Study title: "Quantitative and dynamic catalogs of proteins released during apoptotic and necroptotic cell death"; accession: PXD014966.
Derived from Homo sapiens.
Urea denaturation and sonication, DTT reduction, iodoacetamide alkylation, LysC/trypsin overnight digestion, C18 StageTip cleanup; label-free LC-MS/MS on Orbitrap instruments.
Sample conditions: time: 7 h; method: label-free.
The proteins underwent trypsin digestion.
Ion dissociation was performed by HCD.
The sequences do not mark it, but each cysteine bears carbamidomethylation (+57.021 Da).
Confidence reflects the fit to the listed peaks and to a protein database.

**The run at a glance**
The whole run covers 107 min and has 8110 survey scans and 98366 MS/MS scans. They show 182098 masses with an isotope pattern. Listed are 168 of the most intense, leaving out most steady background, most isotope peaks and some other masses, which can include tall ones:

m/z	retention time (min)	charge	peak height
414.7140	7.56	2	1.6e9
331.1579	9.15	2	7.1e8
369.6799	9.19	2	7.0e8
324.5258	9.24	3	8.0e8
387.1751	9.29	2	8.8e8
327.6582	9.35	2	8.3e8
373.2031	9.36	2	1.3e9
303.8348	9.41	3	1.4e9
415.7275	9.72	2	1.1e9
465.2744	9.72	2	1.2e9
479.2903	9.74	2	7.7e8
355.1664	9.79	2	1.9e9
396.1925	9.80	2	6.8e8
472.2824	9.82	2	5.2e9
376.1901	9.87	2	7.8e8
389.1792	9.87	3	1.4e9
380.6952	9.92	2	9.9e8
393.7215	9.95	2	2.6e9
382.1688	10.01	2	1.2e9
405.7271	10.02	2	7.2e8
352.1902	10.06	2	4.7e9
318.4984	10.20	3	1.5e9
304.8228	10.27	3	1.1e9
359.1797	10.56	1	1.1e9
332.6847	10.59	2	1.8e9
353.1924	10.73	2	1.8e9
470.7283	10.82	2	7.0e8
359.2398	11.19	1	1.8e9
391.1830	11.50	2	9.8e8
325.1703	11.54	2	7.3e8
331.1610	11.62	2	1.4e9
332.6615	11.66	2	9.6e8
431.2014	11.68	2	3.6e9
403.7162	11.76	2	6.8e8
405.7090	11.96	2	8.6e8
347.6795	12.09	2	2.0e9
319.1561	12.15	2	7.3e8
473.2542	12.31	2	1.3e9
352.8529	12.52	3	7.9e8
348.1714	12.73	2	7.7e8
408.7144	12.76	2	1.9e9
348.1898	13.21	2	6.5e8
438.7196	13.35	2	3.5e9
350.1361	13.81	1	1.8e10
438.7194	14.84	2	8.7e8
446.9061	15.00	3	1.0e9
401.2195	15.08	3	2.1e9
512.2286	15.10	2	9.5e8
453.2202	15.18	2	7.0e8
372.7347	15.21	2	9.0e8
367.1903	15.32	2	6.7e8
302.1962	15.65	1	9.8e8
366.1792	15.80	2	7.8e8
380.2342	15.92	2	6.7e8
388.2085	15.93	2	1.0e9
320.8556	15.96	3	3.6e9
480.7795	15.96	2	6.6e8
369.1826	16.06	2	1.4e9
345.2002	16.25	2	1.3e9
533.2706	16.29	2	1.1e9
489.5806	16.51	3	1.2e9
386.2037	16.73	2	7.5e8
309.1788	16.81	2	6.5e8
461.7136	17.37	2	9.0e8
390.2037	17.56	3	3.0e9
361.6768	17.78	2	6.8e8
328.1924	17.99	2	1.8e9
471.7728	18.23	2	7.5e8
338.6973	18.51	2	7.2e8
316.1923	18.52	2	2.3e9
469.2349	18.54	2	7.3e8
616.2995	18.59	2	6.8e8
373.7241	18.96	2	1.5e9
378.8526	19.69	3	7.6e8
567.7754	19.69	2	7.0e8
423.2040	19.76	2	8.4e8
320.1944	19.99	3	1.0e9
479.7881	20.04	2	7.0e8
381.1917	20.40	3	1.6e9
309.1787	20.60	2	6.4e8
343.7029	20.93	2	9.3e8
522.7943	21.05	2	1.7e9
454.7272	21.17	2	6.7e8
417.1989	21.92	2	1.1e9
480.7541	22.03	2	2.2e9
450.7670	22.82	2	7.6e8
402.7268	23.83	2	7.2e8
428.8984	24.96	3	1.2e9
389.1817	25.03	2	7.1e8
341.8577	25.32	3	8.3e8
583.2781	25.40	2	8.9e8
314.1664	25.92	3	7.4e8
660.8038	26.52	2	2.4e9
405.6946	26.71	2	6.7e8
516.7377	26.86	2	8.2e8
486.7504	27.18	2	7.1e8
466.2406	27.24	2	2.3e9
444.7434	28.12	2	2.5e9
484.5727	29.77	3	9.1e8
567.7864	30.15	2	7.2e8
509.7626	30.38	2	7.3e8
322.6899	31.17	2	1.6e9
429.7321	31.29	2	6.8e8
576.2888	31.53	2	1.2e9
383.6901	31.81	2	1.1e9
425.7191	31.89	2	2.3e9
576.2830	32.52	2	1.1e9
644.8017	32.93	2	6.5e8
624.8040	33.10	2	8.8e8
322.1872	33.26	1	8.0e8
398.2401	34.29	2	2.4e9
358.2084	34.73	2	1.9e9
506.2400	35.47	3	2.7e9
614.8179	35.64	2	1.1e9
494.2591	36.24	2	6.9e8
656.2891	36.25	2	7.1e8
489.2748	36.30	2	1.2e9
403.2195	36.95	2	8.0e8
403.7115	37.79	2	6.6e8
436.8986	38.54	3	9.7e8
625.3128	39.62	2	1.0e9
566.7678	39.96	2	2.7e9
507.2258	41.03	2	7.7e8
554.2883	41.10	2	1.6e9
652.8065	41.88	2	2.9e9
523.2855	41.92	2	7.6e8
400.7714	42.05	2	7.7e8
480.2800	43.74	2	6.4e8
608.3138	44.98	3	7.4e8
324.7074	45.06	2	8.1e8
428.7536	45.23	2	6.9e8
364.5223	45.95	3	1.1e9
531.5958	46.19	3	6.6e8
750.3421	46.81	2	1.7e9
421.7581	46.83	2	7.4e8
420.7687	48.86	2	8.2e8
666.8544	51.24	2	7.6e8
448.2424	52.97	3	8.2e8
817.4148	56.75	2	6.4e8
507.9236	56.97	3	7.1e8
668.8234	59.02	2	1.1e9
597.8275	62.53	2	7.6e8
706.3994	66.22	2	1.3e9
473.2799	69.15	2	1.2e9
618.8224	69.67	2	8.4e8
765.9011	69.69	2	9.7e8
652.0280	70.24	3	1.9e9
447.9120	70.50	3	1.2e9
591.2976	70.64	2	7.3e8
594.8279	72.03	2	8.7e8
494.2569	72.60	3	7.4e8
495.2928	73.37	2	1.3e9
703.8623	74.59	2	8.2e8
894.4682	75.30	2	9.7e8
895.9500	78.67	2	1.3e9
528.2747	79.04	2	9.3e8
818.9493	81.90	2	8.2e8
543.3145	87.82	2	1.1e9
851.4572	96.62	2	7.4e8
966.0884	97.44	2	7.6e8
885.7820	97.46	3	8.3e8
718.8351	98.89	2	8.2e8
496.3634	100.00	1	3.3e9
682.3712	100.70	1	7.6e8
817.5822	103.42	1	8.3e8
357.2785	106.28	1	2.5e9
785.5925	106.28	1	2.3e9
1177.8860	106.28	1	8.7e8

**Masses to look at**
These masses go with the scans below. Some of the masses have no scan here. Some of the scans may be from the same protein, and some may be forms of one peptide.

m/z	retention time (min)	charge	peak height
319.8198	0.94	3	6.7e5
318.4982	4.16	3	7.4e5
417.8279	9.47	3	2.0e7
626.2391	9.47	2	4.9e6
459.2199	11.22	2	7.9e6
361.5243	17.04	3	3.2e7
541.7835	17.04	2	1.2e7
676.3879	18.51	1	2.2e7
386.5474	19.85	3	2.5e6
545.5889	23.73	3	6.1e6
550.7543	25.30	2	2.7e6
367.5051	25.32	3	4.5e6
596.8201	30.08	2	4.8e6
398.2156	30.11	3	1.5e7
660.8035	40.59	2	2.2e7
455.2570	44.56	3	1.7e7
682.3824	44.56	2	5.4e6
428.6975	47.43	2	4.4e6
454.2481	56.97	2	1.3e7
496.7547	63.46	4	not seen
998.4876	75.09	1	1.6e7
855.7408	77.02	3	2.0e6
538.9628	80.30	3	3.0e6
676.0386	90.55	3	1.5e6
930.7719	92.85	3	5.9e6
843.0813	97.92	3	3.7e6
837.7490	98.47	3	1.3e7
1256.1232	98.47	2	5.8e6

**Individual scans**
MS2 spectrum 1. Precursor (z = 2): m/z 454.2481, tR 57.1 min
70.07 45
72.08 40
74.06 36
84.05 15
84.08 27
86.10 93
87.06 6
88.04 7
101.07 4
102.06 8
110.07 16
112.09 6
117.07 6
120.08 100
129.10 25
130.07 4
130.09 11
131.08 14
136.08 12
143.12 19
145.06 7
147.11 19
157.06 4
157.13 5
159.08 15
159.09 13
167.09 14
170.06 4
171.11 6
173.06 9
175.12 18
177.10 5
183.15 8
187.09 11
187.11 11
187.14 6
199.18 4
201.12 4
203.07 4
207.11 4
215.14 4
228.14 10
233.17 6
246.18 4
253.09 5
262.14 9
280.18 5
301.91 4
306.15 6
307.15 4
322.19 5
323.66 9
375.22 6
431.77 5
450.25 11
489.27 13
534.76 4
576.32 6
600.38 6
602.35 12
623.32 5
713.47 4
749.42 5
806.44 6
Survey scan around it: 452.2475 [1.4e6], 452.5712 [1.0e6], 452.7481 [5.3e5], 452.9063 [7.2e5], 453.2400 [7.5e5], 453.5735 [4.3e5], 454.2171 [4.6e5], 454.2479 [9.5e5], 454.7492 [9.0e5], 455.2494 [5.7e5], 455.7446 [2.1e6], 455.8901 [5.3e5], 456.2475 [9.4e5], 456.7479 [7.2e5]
Match: TGFINLDK (almost certain)
Source protein: H/ACA ribonucleoprotein complex subunit DKC1 (DKC1, O60832)
What each peak is:
147.11  y1
262.14  y2
375.22  y3
489.27  y4
602.35  y5
749.42  y6
806.44  y7
159.08  b2
306.15  b3
129.10  y1-H2O
130.09  y1-NH3
74.06  a1
131.08  a2
228.14  int IN
84.08  K-NH3 immonium
86.10  L/I immonium
87.06  N immonium
88.04  D immonium
120.08  F immonium

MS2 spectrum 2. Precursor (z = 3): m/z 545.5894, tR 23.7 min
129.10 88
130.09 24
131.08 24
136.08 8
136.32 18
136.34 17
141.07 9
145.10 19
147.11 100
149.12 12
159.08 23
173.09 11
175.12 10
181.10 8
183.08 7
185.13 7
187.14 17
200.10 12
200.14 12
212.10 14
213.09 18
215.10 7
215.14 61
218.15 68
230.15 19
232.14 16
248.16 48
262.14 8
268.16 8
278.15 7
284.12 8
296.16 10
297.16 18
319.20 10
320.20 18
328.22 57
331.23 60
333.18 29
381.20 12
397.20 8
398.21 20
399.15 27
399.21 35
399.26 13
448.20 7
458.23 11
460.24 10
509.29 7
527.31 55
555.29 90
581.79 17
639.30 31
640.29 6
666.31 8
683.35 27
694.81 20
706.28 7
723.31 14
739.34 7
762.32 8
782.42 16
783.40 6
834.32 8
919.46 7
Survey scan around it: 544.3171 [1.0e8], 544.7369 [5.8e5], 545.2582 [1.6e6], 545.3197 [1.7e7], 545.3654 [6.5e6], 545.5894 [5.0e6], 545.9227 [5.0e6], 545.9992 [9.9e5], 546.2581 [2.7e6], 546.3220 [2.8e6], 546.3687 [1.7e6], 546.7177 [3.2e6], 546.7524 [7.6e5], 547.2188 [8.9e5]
Match: ASAQDAGDHVQPPEGR (almost certain)
Source protein: PIN2/TERF1-interacting telomerase inhibitor 1 (PINX1, Q96BK5)
What each peak is:
175.12  y1
232.14  y2
181.10  y3^2
458.23  y4
555.29  y5
278.15  y5^2
683.35  y6
782.42  y7
919.46  y8
460.24  y8^2
581.79  y11^2
639.30  y12^2
159.08  b2
666.31  y6-NH3
333.18  y6-H2O^2
694.81  y13-NH3^2
141.07  b2-H2O
212.10  b3-H2O
131.08  a2
284.12  int PEG

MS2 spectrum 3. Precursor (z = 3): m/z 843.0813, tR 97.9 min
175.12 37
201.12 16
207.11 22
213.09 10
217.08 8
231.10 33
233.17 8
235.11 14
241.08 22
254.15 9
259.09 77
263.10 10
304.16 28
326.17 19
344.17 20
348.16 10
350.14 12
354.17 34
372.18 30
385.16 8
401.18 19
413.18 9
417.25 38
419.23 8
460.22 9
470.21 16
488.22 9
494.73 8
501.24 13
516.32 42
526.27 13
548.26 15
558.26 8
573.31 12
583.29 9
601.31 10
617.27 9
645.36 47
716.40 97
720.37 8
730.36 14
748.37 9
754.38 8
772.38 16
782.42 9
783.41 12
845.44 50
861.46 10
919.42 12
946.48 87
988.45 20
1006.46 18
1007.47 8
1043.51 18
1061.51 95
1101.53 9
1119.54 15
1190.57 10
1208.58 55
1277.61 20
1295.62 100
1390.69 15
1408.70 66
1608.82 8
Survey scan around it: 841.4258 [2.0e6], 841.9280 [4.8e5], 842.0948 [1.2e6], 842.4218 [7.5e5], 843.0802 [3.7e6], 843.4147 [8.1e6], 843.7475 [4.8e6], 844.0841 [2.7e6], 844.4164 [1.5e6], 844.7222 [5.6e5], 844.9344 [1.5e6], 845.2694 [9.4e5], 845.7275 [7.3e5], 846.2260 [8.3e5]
Match: EEIFGPVM[Oxidation]SILSFDTEAEVLER (almost certain)
Source protein: 4-trimethylaminobutyraldehyde dehydrogenase (ALDH9A1, P49189)
What each peak is:
175.12  y1
304.16  y2
417.25  y3
516.32  y4
645.36  y5
716.40  y6
845.44  y7
946.48  y8
1061.51  y9
1208.58  y10
1295.62  y11
1408.70  y12
1608.82  y14
259.09  b2
372.18  b3
772.38  b7
919.42  b8
1006.46  b9
1119.54  b10
1043.51  y9-H2O
1190.57  y10-H2O
1277.61  y11-H2O
1390.69  y12-H2O
241.08  b2-H2O
354.17  b3-H2O
501.24  b4-H2O
558.26  b5-H2O
754.38  b7-H2O
988.45  b9-H2O
1101.53  b10-H2O
231.10  a2
201.12  int SI
207.11  int SF-CO
217.08  int DT
235.11  int SF
254.15  int GPV
263.10  int FD
344.17  int PVM[Oxidation]
348.16  int M[Oxidation]SI
350.14  int SFD

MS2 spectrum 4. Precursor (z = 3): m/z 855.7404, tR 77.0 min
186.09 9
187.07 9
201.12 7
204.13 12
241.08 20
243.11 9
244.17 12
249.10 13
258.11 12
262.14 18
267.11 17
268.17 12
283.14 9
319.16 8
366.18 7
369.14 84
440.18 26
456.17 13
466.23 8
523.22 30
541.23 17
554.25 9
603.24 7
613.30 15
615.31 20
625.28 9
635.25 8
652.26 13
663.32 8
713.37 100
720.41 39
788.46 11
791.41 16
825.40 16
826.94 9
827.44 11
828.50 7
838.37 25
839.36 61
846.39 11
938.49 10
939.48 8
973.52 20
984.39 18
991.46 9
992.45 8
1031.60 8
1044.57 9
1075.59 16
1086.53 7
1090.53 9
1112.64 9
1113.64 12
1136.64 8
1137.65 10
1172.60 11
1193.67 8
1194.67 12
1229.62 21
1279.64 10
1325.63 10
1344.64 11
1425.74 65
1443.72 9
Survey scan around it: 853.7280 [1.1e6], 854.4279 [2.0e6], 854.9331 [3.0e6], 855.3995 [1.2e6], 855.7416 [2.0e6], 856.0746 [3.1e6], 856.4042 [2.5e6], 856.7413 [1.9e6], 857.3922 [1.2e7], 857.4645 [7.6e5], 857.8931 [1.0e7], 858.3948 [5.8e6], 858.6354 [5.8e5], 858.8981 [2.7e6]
Match: [Gln->pyro-Glu]-QEQATEENAGVPVGPHLSLAYEDK (almost certain)
Source protein: Paired amphipathic helix protein Sin3a (SIN3A, Q96ST3)
What each peak is:
262.14  y2
554.25  y4
625.28  y5
825.40  y7
938.49  y8
1172.60  y10
1229.62  y11
615.31  y11^2
1425.74  y13
713.37  y13^2
791.41  y15^2
826.94  y16^2
241.08  b2
369.14  b3
440.18  b4
541.23  b5
984.39  b9
939.48  y18-H2O^2
1090.53  y21-NH3^2
523.22  b5-H2O
652.26  b6-H2O
186.09  int NA
201.12  int LS
243.11  int NAG
258.11  int EQ
827.44  y16^2 M+1

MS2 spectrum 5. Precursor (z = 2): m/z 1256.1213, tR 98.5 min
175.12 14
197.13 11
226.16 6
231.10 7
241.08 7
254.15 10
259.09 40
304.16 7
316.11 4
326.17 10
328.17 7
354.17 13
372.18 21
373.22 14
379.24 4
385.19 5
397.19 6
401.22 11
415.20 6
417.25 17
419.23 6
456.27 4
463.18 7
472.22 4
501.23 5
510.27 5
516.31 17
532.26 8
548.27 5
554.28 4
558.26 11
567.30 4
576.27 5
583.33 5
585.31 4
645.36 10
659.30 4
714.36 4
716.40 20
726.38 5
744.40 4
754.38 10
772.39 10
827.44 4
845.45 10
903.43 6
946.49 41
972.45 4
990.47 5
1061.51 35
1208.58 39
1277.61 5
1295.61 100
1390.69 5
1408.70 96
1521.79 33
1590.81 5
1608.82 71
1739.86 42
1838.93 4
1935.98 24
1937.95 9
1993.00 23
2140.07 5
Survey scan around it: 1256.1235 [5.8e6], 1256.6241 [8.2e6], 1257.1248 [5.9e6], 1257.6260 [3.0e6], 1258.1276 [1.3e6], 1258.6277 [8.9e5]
Against scan 3, this peptide measures about 15.99 Da lighter. The peaks in common include scan 3's y6, y7, y8, y9, y10, y11, y12 and y14. Moved by the same mass: scan 3's b8 to 903.43, b9 to 990.47.
Match: EEIFGPVMSILSFDTEAEVLER (almost certain)
Source protein: 4-trimethylaminobutyraldehyde dehydrogenase (ALDH9A1, P49189)
What each peak is:
175.12  y1
304.16  y2
417.25  y3
516.31  y4
645.36  y5
716.40  y6
845.45  y7
946.49  y8
1061.51  y9
1208.58  y10
1295.61  y11
1408.70  y12
1521.79  y13
1608.82  y14
1739.86  y15
1838.93  y16
1935.98  y17
1993.00  y18
2140.07  y19
259.09  b2
372.18  b3
576.27  b5
772.39  b7
903.43  b8
990.47  b9
1277.61  y11-H2O
1390.69  y12-H2O
1590.81  y14-H2O
241.08  b2-H2O
354.17  b3-H2O
501.23  b4-H2O
558.26  b5-H2O
754.38  b7-H2O
972.45  b9-H2O
231.10  a2
548.27  a5
744.40  a7
197.13  int PV
254.15  int GPV
328.17  int PVM
385.19  int GPVM
401.22  int FGPV
415.20  int PVMS

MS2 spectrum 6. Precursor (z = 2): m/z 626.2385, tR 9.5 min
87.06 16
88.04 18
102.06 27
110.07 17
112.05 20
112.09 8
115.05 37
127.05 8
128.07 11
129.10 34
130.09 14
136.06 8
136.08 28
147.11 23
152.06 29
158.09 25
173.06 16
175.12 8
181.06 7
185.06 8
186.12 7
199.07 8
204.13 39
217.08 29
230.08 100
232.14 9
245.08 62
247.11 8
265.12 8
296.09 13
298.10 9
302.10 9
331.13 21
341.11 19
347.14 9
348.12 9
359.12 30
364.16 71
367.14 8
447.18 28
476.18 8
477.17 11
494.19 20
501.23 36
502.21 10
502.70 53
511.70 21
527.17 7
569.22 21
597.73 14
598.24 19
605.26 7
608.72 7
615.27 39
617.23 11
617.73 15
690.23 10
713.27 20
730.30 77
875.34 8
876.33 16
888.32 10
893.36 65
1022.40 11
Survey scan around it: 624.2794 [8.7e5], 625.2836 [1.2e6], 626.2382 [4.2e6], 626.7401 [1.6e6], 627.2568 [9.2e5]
Match: GGDEYDNHCGK (almost certain)
Source protein: Cation-dependent mannose-6-phosphate receptor (M6PR, P20645)
What each peak is:
147.11  y1
204.13  y2
364.16  y3
501.23  y4
615.27  y5
730.30  y6
893.36  y7
447.18  y7^2
1022.40  y8
511.70  y8^2
569.22  y9^2
597.73  y10^2
115.05  b2
230.08  b3
359.12  b4
888.32  b8
129.10  y1-H2O
130.09  y1-NH3
186.12  y2-H2O
347.14  y3-NH3
598.24  y5-NH3
713.27  y6-NH3
875.34  y7-H2O
876.33  y7-NH3
502.70  y8-H2O^2
341.11  b4-H2O
87.06  a2
331.13  a4
617.23  p-H2O^2
617.73  p-NH3^2
173.06  int GD
217.08  int DE-CO
245.08  int DE
298.10  int HC
302.10  int GDE
367.14  int DNH
527.17  int DNHC
88.04  D immonium
102.06  E immonium
110.07  H immonium
136.08  Y immonium

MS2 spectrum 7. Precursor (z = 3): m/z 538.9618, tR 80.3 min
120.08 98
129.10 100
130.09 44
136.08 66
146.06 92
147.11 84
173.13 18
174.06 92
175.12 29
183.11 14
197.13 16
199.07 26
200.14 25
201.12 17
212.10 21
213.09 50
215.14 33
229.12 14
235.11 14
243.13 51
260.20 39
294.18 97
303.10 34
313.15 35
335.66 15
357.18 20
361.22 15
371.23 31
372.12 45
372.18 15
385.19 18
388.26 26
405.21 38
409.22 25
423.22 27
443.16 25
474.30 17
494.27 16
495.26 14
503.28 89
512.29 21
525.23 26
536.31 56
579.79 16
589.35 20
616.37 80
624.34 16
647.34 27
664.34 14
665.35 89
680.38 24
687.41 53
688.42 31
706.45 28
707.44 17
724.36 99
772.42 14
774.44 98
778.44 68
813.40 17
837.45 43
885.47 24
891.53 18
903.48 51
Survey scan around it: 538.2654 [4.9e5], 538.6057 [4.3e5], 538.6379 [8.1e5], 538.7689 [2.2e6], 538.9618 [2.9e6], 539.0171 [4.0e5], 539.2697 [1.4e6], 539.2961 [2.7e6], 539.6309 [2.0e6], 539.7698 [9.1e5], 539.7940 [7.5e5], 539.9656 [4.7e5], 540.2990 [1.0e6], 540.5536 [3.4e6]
Match: unknown

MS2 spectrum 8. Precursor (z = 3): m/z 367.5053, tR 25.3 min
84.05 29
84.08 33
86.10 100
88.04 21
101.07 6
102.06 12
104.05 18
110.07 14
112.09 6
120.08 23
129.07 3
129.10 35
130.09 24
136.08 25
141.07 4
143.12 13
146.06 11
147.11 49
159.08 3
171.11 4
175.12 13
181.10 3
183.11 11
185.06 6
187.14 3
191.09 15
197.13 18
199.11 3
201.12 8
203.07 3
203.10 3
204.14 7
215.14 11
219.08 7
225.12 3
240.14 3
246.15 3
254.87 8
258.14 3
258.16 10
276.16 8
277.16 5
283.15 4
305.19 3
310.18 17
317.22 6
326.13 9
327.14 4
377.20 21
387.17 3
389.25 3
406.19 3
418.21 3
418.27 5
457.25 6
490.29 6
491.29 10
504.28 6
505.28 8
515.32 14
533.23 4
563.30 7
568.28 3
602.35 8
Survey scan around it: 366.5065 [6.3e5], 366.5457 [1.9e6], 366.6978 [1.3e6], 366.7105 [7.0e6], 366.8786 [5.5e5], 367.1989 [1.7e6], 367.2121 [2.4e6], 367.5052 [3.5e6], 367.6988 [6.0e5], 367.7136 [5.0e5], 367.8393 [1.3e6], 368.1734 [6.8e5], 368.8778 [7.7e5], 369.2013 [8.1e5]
Match: DDREQFYK (almost certain)
Source protein: Ubiquitin-conjugating enzyme E2 G2 (UBE2G2, P60604)
What each peak is:
147.11  y1
310.18  y2
457.25  y3
387.17  b3
129.10  y1-H2O
130.09  y1-NH3
568.28  y4-NH3
88.04  a1
203.07  a2
84.05  E-H2O immonium
84.08  K-NH3 immonium
101.07  Q immonium
102.06  E immonium
112.09  R-NH3 immonium
120.08  F immonium
136.08  Y immonium

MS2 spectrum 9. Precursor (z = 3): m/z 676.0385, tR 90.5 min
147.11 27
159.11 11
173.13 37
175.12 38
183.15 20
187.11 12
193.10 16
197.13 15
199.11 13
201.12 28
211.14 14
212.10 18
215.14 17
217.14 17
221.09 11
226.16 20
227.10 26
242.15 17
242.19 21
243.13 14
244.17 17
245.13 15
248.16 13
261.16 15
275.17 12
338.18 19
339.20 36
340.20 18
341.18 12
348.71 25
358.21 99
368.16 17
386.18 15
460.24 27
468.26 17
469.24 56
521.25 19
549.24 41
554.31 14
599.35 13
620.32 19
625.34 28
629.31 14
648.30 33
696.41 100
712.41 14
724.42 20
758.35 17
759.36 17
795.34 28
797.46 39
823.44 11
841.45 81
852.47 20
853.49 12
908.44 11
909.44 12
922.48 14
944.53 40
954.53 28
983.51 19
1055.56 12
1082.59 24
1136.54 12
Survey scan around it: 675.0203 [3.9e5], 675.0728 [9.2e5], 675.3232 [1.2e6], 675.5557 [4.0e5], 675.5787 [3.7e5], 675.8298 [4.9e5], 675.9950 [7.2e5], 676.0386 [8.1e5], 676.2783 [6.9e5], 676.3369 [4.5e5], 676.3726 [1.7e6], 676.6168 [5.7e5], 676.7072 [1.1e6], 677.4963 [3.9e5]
Match: FPKPELEIQFTPLQPNK (almost certain)
Source protein: Kinesin-like protein KIF20B (KIF20B, Q96Q89)
What each peak is:
147.11  y1
261.16  y2
358.21  y3
599.35  y5
696.41  y6
348.71  y6^2
944.53  y8
245.13  b2
712.41  b6
841.45  b7
954.53  b8
1082.59  b9
341.18  y3-NH3
468.26  y4-H2O
469.24  y4-NH3
340.20  y6-NH3^2
1055.56  y9-NH3
823.44  b7-H2O
217.14  a2
183.15  int PL-CO
199.11  int TP
211.14  int PL
212.10  int PN
215.14  int EL-CO
226.16  int PK
227.10  int PE
242.15  int IQ
243.13  int EL
339.20  int PLQ

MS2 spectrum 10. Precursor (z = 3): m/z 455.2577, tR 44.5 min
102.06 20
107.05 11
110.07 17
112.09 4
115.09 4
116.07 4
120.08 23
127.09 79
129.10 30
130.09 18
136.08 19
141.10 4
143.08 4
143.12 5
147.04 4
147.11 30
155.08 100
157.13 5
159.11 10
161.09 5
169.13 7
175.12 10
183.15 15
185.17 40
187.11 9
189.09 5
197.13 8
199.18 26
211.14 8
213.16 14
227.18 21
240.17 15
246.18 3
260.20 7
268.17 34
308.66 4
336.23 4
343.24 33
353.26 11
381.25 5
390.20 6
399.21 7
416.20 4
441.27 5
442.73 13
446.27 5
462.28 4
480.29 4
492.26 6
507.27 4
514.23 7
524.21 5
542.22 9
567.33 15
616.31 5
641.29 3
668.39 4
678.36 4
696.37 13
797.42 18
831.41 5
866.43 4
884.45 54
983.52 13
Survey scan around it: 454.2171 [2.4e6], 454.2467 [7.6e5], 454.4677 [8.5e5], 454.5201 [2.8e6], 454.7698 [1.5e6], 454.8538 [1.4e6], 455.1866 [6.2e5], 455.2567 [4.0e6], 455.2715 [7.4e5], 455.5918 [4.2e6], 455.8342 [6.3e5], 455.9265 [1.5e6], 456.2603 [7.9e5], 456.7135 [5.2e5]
Match: GPLLVSTESHPVK (almost certain)
Source protein: Ribosomal RNA-processing protein 7 homolog A (RRP7A, Q9Y3A4)
What each peak is:
147.11  y1
246.18  y2
343.24  y3
480.29  y4
567.33  y5
696.37  y6
797.42  y7
399.21  y7^2
884.45  y8
442.73  y8^2
983.52  y9
492.26  y9^2
155.08  b2
268.17  b3
381.25  b4
129.10  y1-H2O
130.09  y1-NH3
462.28  y4-H2O
678.36  y6-H2O
390.20  y7-H2O^2
866.43  y8-H2O
127.09  a2
240.17  a3
353.26  a4
159.11  int VS-CO
161.09  int ST-CO
169.13  int PV-CO
183.15  int PL-CO
185.17  int LV-CO
187.11  int VS
189.09  int ST
197.13  int PV
199.18  int LL-CO
211.14  int PL
213.16  int LV
227.18  int LL
102.06  E immonium
110.07  H immonium

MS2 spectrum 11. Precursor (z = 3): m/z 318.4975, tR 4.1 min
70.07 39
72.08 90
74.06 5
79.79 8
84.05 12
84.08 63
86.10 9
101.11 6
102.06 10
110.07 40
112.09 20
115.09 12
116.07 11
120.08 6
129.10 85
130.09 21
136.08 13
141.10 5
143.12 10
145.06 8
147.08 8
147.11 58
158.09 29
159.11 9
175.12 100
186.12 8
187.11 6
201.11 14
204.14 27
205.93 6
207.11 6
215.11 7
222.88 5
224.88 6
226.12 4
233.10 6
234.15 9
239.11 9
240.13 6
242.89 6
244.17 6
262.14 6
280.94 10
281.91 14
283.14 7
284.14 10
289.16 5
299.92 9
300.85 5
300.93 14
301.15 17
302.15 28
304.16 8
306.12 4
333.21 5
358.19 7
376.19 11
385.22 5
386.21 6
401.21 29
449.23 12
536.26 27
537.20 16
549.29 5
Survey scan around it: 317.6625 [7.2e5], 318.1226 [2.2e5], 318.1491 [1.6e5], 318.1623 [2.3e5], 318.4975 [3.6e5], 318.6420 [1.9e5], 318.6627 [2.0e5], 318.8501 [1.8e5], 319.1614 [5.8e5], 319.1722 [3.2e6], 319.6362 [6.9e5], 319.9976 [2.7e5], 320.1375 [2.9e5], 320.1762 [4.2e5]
Match: HTEGKPER (more likely than not)
Source protein: PIN2/TERF1-interacting telomerase inhibitor 1 (PINX1, Q96BK5), if the peptide is right
What each peak is:
175.12  y1
304.16  y2
401.21  y3
201.11  y3^2
239.11  b2
158.09  y1-NH3
70.07  P immonium
74.06  T immonium
84.05  E-H2O immonium
84.08  K-NH3 immonium
101.11  K immonium
102.06  E immonium
110.07  H immonium
112.09  R-NH3 immonium

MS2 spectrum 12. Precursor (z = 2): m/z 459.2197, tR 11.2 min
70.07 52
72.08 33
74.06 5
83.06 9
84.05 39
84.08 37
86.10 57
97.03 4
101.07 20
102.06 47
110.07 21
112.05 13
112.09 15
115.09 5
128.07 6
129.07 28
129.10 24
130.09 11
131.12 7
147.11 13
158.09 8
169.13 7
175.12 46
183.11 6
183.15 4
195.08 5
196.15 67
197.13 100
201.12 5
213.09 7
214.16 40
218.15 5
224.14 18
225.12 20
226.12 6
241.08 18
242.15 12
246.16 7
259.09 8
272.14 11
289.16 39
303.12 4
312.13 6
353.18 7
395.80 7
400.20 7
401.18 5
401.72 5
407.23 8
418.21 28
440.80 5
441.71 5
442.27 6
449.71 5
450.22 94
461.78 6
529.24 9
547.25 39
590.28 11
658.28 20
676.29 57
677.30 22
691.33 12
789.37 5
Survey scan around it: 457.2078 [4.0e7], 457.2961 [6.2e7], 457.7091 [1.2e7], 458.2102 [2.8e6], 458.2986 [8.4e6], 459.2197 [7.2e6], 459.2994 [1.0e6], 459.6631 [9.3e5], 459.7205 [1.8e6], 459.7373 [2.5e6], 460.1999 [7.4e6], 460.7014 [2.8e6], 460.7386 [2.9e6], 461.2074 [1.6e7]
Match: QIEEENR (almost certain)
Source protein: Paired amphipathic helix protein Sin3a (SIN3A, Q96ST3) (or a close relative)
What each peak is:
175.12  y1
289.16  y2
418.21  y3
547.25  y4
676.29  y5
789.37  y6
242.15  b2
158.09  y1-NH3
272.14  y2-NH3
400.20  y3-H2O
401.18  y3-NH3
529.24  y4-H2O
658.28  y5-H2O
224.14  b2-H2O
225.12  b2-NH3
353.18  b3-H2O
101.07  a1
214.16  a2
450.22  p-H2O^2
241.08  int EE-H2O
259.09  int EE
84.05  E-H2O immonium
86.10  L/I immonium
102.06  E immonium
112.09  R-NH3 immonium

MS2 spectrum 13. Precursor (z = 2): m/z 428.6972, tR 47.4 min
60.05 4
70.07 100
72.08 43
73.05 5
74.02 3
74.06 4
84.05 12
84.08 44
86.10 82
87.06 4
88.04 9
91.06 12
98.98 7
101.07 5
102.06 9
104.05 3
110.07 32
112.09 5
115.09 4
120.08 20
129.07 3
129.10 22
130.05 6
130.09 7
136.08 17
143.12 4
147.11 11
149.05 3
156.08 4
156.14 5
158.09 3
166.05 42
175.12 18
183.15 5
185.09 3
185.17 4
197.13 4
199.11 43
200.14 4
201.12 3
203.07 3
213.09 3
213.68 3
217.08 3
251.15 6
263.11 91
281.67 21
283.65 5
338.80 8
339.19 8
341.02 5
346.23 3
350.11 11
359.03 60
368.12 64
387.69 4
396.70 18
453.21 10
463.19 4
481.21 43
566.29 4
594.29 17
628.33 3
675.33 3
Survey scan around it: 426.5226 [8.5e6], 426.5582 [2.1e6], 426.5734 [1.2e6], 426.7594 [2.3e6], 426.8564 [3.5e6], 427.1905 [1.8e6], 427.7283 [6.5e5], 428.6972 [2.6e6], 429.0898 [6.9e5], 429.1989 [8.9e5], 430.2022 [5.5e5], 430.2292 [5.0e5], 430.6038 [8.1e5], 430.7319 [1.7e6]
Match: DDHLLPM[Oxidation] (highly likely)
Source protein: Cation-dependent mannose-6-phosphate receptor (M6PR, P20645)
What each peak is:
166.05  y1
263.11  y2
368.12  b3
481.21  b4
594.29  b5
102.06  y1-CH4SO
199.11  y2-CH4SO
350.11  b3-H2O
463.19  b4-H2O
88.04  a1
203.07  a2
453.21  a4
566.29  a5
396.70  p-CH4SO^2
251.15  int HL
70.07  P immonium
86.10  L/I immonium
104.05  M immonium
110.07  H immonium

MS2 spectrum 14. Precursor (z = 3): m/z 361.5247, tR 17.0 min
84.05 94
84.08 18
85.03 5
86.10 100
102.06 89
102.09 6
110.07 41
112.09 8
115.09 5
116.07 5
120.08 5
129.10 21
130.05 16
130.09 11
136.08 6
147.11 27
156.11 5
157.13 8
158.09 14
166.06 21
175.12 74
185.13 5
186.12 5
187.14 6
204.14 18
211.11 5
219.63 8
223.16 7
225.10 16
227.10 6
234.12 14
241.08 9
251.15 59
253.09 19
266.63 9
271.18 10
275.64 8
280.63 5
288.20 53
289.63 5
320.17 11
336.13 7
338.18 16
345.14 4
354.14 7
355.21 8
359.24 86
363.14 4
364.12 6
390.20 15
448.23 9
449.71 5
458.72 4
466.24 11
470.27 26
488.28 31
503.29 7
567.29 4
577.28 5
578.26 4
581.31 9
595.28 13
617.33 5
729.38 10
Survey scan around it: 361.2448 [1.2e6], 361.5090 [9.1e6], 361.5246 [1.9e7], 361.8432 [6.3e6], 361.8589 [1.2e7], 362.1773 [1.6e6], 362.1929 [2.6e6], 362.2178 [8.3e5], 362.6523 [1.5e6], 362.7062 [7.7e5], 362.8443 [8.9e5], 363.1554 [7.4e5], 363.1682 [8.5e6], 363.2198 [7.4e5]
Match: IHSQEEALR (almost certain)
Source protein: Pyridoxal kinase (PDXK, O00764)
What each peak is:
175.12  y1
288.20  y2
359.24  y3
488.28  y4
617.33  y5
251.15  b2
338.18  b3
466.24  b4
595.28  b5
158.09  y1-NH3
271.18  y2-NH3
470.27  y4-H2O
320.17  b3-H2O
448.23  b4-H2O
577.28  b5-H2O
578.26  b5-NH3
289.63  b5-NH3^2
223.16  a2
567.29  a5
157.13  int AL-CO
185.13  int AL
225.10  int HS
84.05  E-H2O immonium
86.10  L/I immonium
102.06  E immonium
110.07  H immonium
112.09  R-NH3 immonium

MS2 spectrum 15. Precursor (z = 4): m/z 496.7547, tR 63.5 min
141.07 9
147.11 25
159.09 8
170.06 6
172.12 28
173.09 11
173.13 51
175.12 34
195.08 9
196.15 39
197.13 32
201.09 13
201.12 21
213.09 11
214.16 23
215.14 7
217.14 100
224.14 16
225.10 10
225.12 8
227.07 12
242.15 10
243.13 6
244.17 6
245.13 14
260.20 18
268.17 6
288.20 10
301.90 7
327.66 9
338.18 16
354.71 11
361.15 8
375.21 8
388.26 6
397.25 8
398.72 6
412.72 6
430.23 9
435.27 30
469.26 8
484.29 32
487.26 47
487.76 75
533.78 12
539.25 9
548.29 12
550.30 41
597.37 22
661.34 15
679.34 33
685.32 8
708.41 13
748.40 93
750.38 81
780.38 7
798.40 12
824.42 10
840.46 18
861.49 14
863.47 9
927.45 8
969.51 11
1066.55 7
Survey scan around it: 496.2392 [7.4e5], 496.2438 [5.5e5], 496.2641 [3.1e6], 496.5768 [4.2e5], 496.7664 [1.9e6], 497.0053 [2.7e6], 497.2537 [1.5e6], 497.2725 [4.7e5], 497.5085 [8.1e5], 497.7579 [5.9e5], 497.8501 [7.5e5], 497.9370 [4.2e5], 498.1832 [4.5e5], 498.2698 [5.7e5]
Match: QLHGEPQQELLQCYLK (about even)
Source protein: E3 ubiquitin-protein ligase RNF213 (RNF213, Q63HN8), if the peptide is right
What each peak is:
147.11  y1
260.20  y2
824.42  y6
412.72  y6^2
469.26  y7^2
1066.55  y8
533.78  y8^2
242.15  b2
224.14  b2-H2O
225.12  b2-NH3
214.16  a2

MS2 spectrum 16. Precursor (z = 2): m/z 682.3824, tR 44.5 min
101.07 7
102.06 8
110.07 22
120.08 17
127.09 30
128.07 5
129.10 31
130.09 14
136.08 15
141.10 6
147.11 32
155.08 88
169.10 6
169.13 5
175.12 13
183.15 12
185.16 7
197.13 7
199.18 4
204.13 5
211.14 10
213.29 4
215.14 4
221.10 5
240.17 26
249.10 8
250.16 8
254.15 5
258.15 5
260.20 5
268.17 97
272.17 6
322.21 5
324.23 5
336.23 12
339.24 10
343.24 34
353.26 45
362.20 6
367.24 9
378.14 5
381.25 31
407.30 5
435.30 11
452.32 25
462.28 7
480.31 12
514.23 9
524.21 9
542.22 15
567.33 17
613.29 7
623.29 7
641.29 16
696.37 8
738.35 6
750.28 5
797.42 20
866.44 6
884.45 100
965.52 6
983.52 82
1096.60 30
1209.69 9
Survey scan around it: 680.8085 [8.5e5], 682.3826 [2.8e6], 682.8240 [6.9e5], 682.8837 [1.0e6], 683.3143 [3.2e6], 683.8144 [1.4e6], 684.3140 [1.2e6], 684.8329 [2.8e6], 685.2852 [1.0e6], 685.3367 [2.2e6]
The same neutral mass as scan 10, in a different charge state and at about the same time. Recurring here: that scan's b4, y1, y3, y5, y6, y7, y8 and y9.
Match: GPLLVSTESHPVK (almost certain)
Source protein: Ribosomal RNA-processing protein 7 homolog A (RRP7A, Q9Y3A4)
What each peak is:
147.11  y1
343.24  y3
567.33  y5
696.37  y6
797.42  y7
884.45  y8
983.52  y9
1096.60  y10
1209.69  y11
155.08  b2
268.17  b3
381.25  b4
480.31  b5
129.10  y1-H2O
130.09  y1-NH3
965.52  y9-H2O
250.16  b3-H2O
127.09  a2
240.17  a3
353.26  a4
452.32  a5
169.13  int PV-CO
183.15  int PL-CO
197.13  int PV
211.14  int PL
324.23  int PLL
102.06  E immonium
110.07  H immonium

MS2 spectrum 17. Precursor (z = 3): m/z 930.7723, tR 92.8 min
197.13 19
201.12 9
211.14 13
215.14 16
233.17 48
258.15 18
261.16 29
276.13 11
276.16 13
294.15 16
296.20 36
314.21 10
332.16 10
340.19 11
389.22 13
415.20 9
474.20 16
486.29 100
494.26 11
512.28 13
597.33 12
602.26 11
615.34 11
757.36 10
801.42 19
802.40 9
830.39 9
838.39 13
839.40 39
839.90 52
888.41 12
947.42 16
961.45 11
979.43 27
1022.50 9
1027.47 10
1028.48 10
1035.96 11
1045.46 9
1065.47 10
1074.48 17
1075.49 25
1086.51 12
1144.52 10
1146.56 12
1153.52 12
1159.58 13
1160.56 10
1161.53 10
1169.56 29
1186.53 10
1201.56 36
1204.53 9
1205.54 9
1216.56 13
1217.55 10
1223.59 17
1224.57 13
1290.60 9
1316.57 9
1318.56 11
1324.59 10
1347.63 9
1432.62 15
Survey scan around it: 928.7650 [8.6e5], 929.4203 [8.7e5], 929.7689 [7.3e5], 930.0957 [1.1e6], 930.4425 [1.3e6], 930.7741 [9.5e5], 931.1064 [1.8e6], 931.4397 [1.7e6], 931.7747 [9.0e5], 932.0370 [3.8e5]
Match: LTVIDTPGFGDQ[Deamidated]INNENCWEPIEK (about even); LTVIDTPGFGDQINNENCWEPIEK isolated at M+1 (less likely)
Source protein: Neuronal-specific septin-3 (SEPTIN3, Q9UH03), if the peptide is right
What each peak is (top candidate):
276.16  y2
486.29  y4
615.34  y5
801.42  y6
961.45  y7
1075.49  y8
1204.53  y9
1318.56  y10
1432.62  y11
1074.48  y18^2
215.14  b2
314.21  b3
258.15  y2-H2O
597.33  y5-H2O
1186.53  y9-H2O
1065.47  y18-H2O^2
197.13  b2-H2O
296.20  b3-H2O
340.19  int EPI
474.20  int PGFGD

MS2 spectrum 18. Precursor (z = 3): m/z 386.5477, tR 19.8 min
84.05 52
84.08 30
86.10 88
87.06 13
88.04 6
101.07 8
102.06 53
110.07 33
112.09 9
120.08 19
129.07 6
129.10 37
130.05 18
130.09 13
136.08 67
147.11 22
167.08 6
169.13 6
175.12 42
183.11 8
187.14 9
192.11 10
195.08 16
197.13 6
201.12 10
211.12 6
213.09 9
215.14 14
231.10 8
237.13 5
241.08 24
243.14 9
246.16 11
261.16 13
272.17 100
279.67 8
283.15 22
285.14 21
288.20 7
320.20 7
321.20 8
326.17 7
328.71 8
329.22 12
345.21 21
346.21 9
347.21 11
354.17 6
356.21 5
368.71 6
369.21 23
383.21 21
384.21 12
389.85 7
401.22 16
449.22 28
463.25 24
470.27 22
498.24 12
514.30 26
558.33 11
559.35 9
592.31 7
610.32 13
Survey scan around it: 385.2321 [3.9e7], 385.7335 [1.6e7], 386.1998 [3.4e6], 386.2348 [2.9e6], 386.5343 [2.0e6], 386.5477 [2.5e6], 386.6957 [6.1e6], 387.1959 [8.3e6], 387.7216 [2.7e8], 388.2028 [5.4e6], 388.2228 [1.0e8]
Match: ARLEVENQAK (highly likely)
Source protein: Conserved oligomeric Golgi complex subunit 5 (COG5, Q9UP83)
What each peak is:
147.11  y1
346.21  y3
470.27  b4
129.10  y1-H2O
130.09  y1-NH3
201.12  y2-NH3
211.12  b2-NH3
84.05  E-H2O immonium
84.08  K-NH3 immonium
86.10  L/I immonium
87.06  N immonium
101.07  Q immonium
102.06  E immonium
112.09  R-NH3 immonium

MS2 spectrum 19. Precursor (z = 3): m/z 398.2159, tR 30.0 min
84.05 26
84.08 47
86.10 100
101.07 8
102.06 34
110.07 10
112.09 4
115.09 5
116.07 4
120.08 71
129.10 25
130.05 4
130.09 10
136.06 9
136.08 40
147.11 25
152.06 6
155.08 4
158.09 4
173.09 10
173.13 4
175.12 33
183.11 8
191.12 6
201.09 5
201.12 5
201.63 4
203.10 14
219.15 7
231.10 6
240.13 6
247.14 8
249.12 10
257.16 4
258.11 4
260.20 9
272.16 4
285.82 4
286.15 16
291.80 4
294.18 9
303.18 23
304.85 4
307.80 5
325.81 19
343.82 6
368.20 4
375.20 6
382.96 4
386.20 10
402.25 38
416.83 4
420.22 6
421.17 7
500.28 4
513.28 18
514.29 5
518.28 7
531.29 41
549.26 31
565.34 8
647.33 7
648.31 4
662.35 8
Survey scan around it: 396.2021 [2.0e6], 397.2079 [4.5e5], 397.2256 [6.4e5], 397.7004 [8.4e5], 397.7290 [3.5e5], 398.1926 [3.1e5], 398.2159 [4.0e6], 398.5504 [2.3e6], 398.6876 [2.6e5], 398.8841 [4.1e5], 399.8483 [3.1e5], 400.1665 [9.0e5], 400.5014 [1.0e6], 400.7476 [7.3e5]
Match: KQEYLEVQR (almost certain)
Source protein: Hepatocyte growth factor-regulated tyrosine kinase substrate (HGS, O14964)
What each peak is:
175.12  y1
303.18  y2
402.25  y3
201.63  y3^2
531.29  y4
257.16  b2
386.20  b3
549.26  b4
662.35  b5
158.09  y1-NH3
286.15  y2-NH3
513.28  y4-H2O
240.13  b2-NH3
368.20  b3-H2O
258.11  int QE
421.17  int QEY
84.05  E-H2O immonium
84.08  K-NH3 immonium
86.10  L/I immonium
101.07  Q immonium
102.06  E immonium
112.09  R-NH3 immonium
136.08  Y immonium

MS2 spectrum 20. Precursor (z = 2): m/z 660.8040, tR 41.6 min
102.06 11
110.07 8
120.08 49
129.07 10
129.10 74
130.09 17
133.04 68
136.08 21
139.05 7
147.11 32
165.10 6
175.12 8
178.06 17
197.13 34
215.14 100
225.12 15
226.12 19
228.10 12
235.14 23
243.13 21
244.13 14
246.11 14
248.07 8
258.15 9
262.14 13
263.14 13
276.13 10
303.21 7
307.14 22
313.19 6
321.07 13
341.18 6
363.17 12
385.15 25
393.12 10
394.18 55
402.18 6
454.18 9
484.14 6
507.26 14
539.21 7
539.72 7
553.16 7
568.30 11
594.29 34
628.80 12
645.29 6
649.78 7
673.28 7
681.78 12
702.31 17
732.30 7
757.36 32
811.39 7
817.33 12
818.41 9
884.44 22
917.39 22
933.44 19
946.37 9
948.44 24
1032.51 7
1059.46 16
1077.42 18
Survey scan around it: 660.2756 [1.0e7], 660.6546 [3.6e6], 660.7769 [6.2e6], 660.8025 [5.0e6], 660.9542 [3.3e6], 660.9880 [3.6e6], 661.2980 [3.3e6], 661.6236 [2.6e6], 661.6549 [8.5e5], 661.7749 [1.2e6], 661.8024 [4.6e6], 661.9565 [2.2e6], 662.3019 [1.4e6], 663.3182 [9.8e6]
Match: no confident match
Seems to contain ions of: EICCYSISCK, charge 2, m/z 660.28; its peaks: y1 147.11, b2 243.13, y2 307.14, y3 394.18, y4 507.26, y5 594.29, y6 757.36, y7 917.39, y8 1077.42

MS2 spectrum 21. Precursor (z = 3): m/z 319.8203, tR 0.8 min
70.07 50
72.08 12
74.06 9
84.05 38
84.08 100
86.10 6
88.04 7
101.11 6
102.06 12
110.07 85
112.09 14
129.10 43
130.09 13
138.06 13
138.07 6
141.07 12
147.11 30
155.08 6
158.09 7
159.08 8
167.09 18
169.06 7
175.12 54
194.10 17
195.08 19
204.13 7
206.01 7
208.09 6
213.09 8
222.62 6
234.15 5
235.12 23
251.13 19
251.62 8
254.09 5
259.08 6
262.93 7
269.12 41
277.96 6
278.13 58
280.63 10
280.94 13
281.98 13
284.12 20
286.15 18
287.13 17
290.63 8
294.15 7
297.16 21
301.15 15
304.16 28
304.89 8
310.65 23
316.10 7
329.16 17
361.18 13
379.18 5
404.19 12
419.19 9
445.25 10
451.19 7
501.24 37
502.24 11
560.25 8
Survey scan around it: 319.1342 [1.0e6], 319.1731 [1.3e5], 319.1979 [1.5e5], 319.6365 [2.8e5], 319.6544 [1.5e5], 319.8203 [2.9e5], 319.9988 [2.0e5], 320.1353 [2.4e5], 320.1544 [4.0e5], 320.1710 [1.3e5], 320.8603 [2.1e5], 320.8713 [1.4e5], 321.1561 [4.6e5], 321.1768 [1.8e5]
Match: KGDPHEM[Oxidation]K (highly likely)
Source protein: NADH dehydrogenase [ubiquinone] 1 alpha subcomplex subunit 10, mitochondrial (NDUFA10, O95299)
What each peak is:
147.11  y1
74.06  y1^2
294.15  y2
560.25  y4
280.63  y4^2
329.16  y5^2
301.15  b3
129.10  y1-H2O
130.09  y1-NH3
297.16  y5-CH4SO^2
284.12  b3-NH3
101.11  a1
70.07  P immonium
84.05  E-H2O immonium
84.08  K-NH3 immonium
88.04  D immonium
102.06  E immonium
110.07  H immonium

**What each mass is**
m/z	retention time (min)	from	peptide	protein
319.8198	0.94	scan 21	KGDPHEM[Oxidation]K	NDUFA10
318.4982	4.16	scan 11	HTEGKPER (uncertain)	PINX1, if the peptide is right
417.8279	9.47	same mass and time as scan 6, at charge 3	GGDEYDNHCGK	M6PR
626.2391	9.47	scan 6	GGDEYDNHCGK	M6PR
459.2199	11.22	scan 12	QIEEENR	SIN3A (or a close relative)
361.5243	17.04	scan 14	IHSQEEALR	PDXK
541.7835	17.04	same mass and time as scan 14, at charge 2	IHSQEEALR	PDXK
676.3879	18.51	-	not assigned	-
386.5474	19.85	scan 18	ARLEVENQAK	COG5
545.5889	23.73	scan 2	ASAQDAGDHVQPPEGR	PINX1
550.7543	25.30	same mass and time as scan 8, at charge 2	DDREQFYK	UBE2G2
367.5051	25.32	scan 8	DDREQFYK	UBE2G2
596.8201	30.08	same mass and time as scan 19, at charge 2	KQEYLEVQR	HGS
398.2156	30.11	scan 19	KQEYLEVQR	HGS
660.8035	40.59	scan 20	not assigned	-
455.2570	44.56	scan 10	GPLLVSTESHPVK	RRP7A
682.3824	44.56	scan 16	GPLLVSTESHPVK	RRP7A
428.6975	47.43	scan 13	DDHLLPM[Oxidation]	M6PR
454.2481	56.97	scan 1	TGFINLDK	DKC1
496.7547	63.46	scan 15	QLHGEPQQELLQCYLK (only a guess)	RNF213, if the peptide is right
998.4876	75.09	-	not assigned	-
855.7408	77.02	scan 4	[Gln->pyro-Glu]-QEQATEENAGVPVGPHLSLAYEDK	SIN3A
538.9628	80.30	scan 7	not assigned	-
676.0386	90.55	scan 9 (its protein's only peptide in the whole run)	FPKPELEIQFTPLQPNK	KIF20B (rests on one peptide)
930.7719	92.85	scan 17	LTVIDTPGFGDQ[Deamidated]INNENCWEPIEK (uncertain)	SEPTIN3, if the peptide is right
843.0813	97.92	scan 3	EEIFGPVM[Oxidation]SILSFDTEAEVLER	ALDH9A1
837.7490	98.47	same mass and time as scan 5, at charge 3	EEIFGPVMSILSFDTEAEVLER	ALDH9A1
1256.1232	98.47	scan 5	EEIFGPVMSILSFDTEAEVLER	ALDH9A1

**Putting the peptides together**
- Scans 4 and 12: 2 peptides of Paired amphipathic helix protein Sin3a (SIN3A, Q96ST3). These scans cover residues 761-784 and 916-922 of its 1273 residues. 1 of the peptides could also come from a close relative.
- Scans 6 and 13: 2 peptides of Cation-dependent mannose-6-phosphate receptor (M6PR, P20645). These scans cover residues 124-134 and 271-277 of its 277 residues.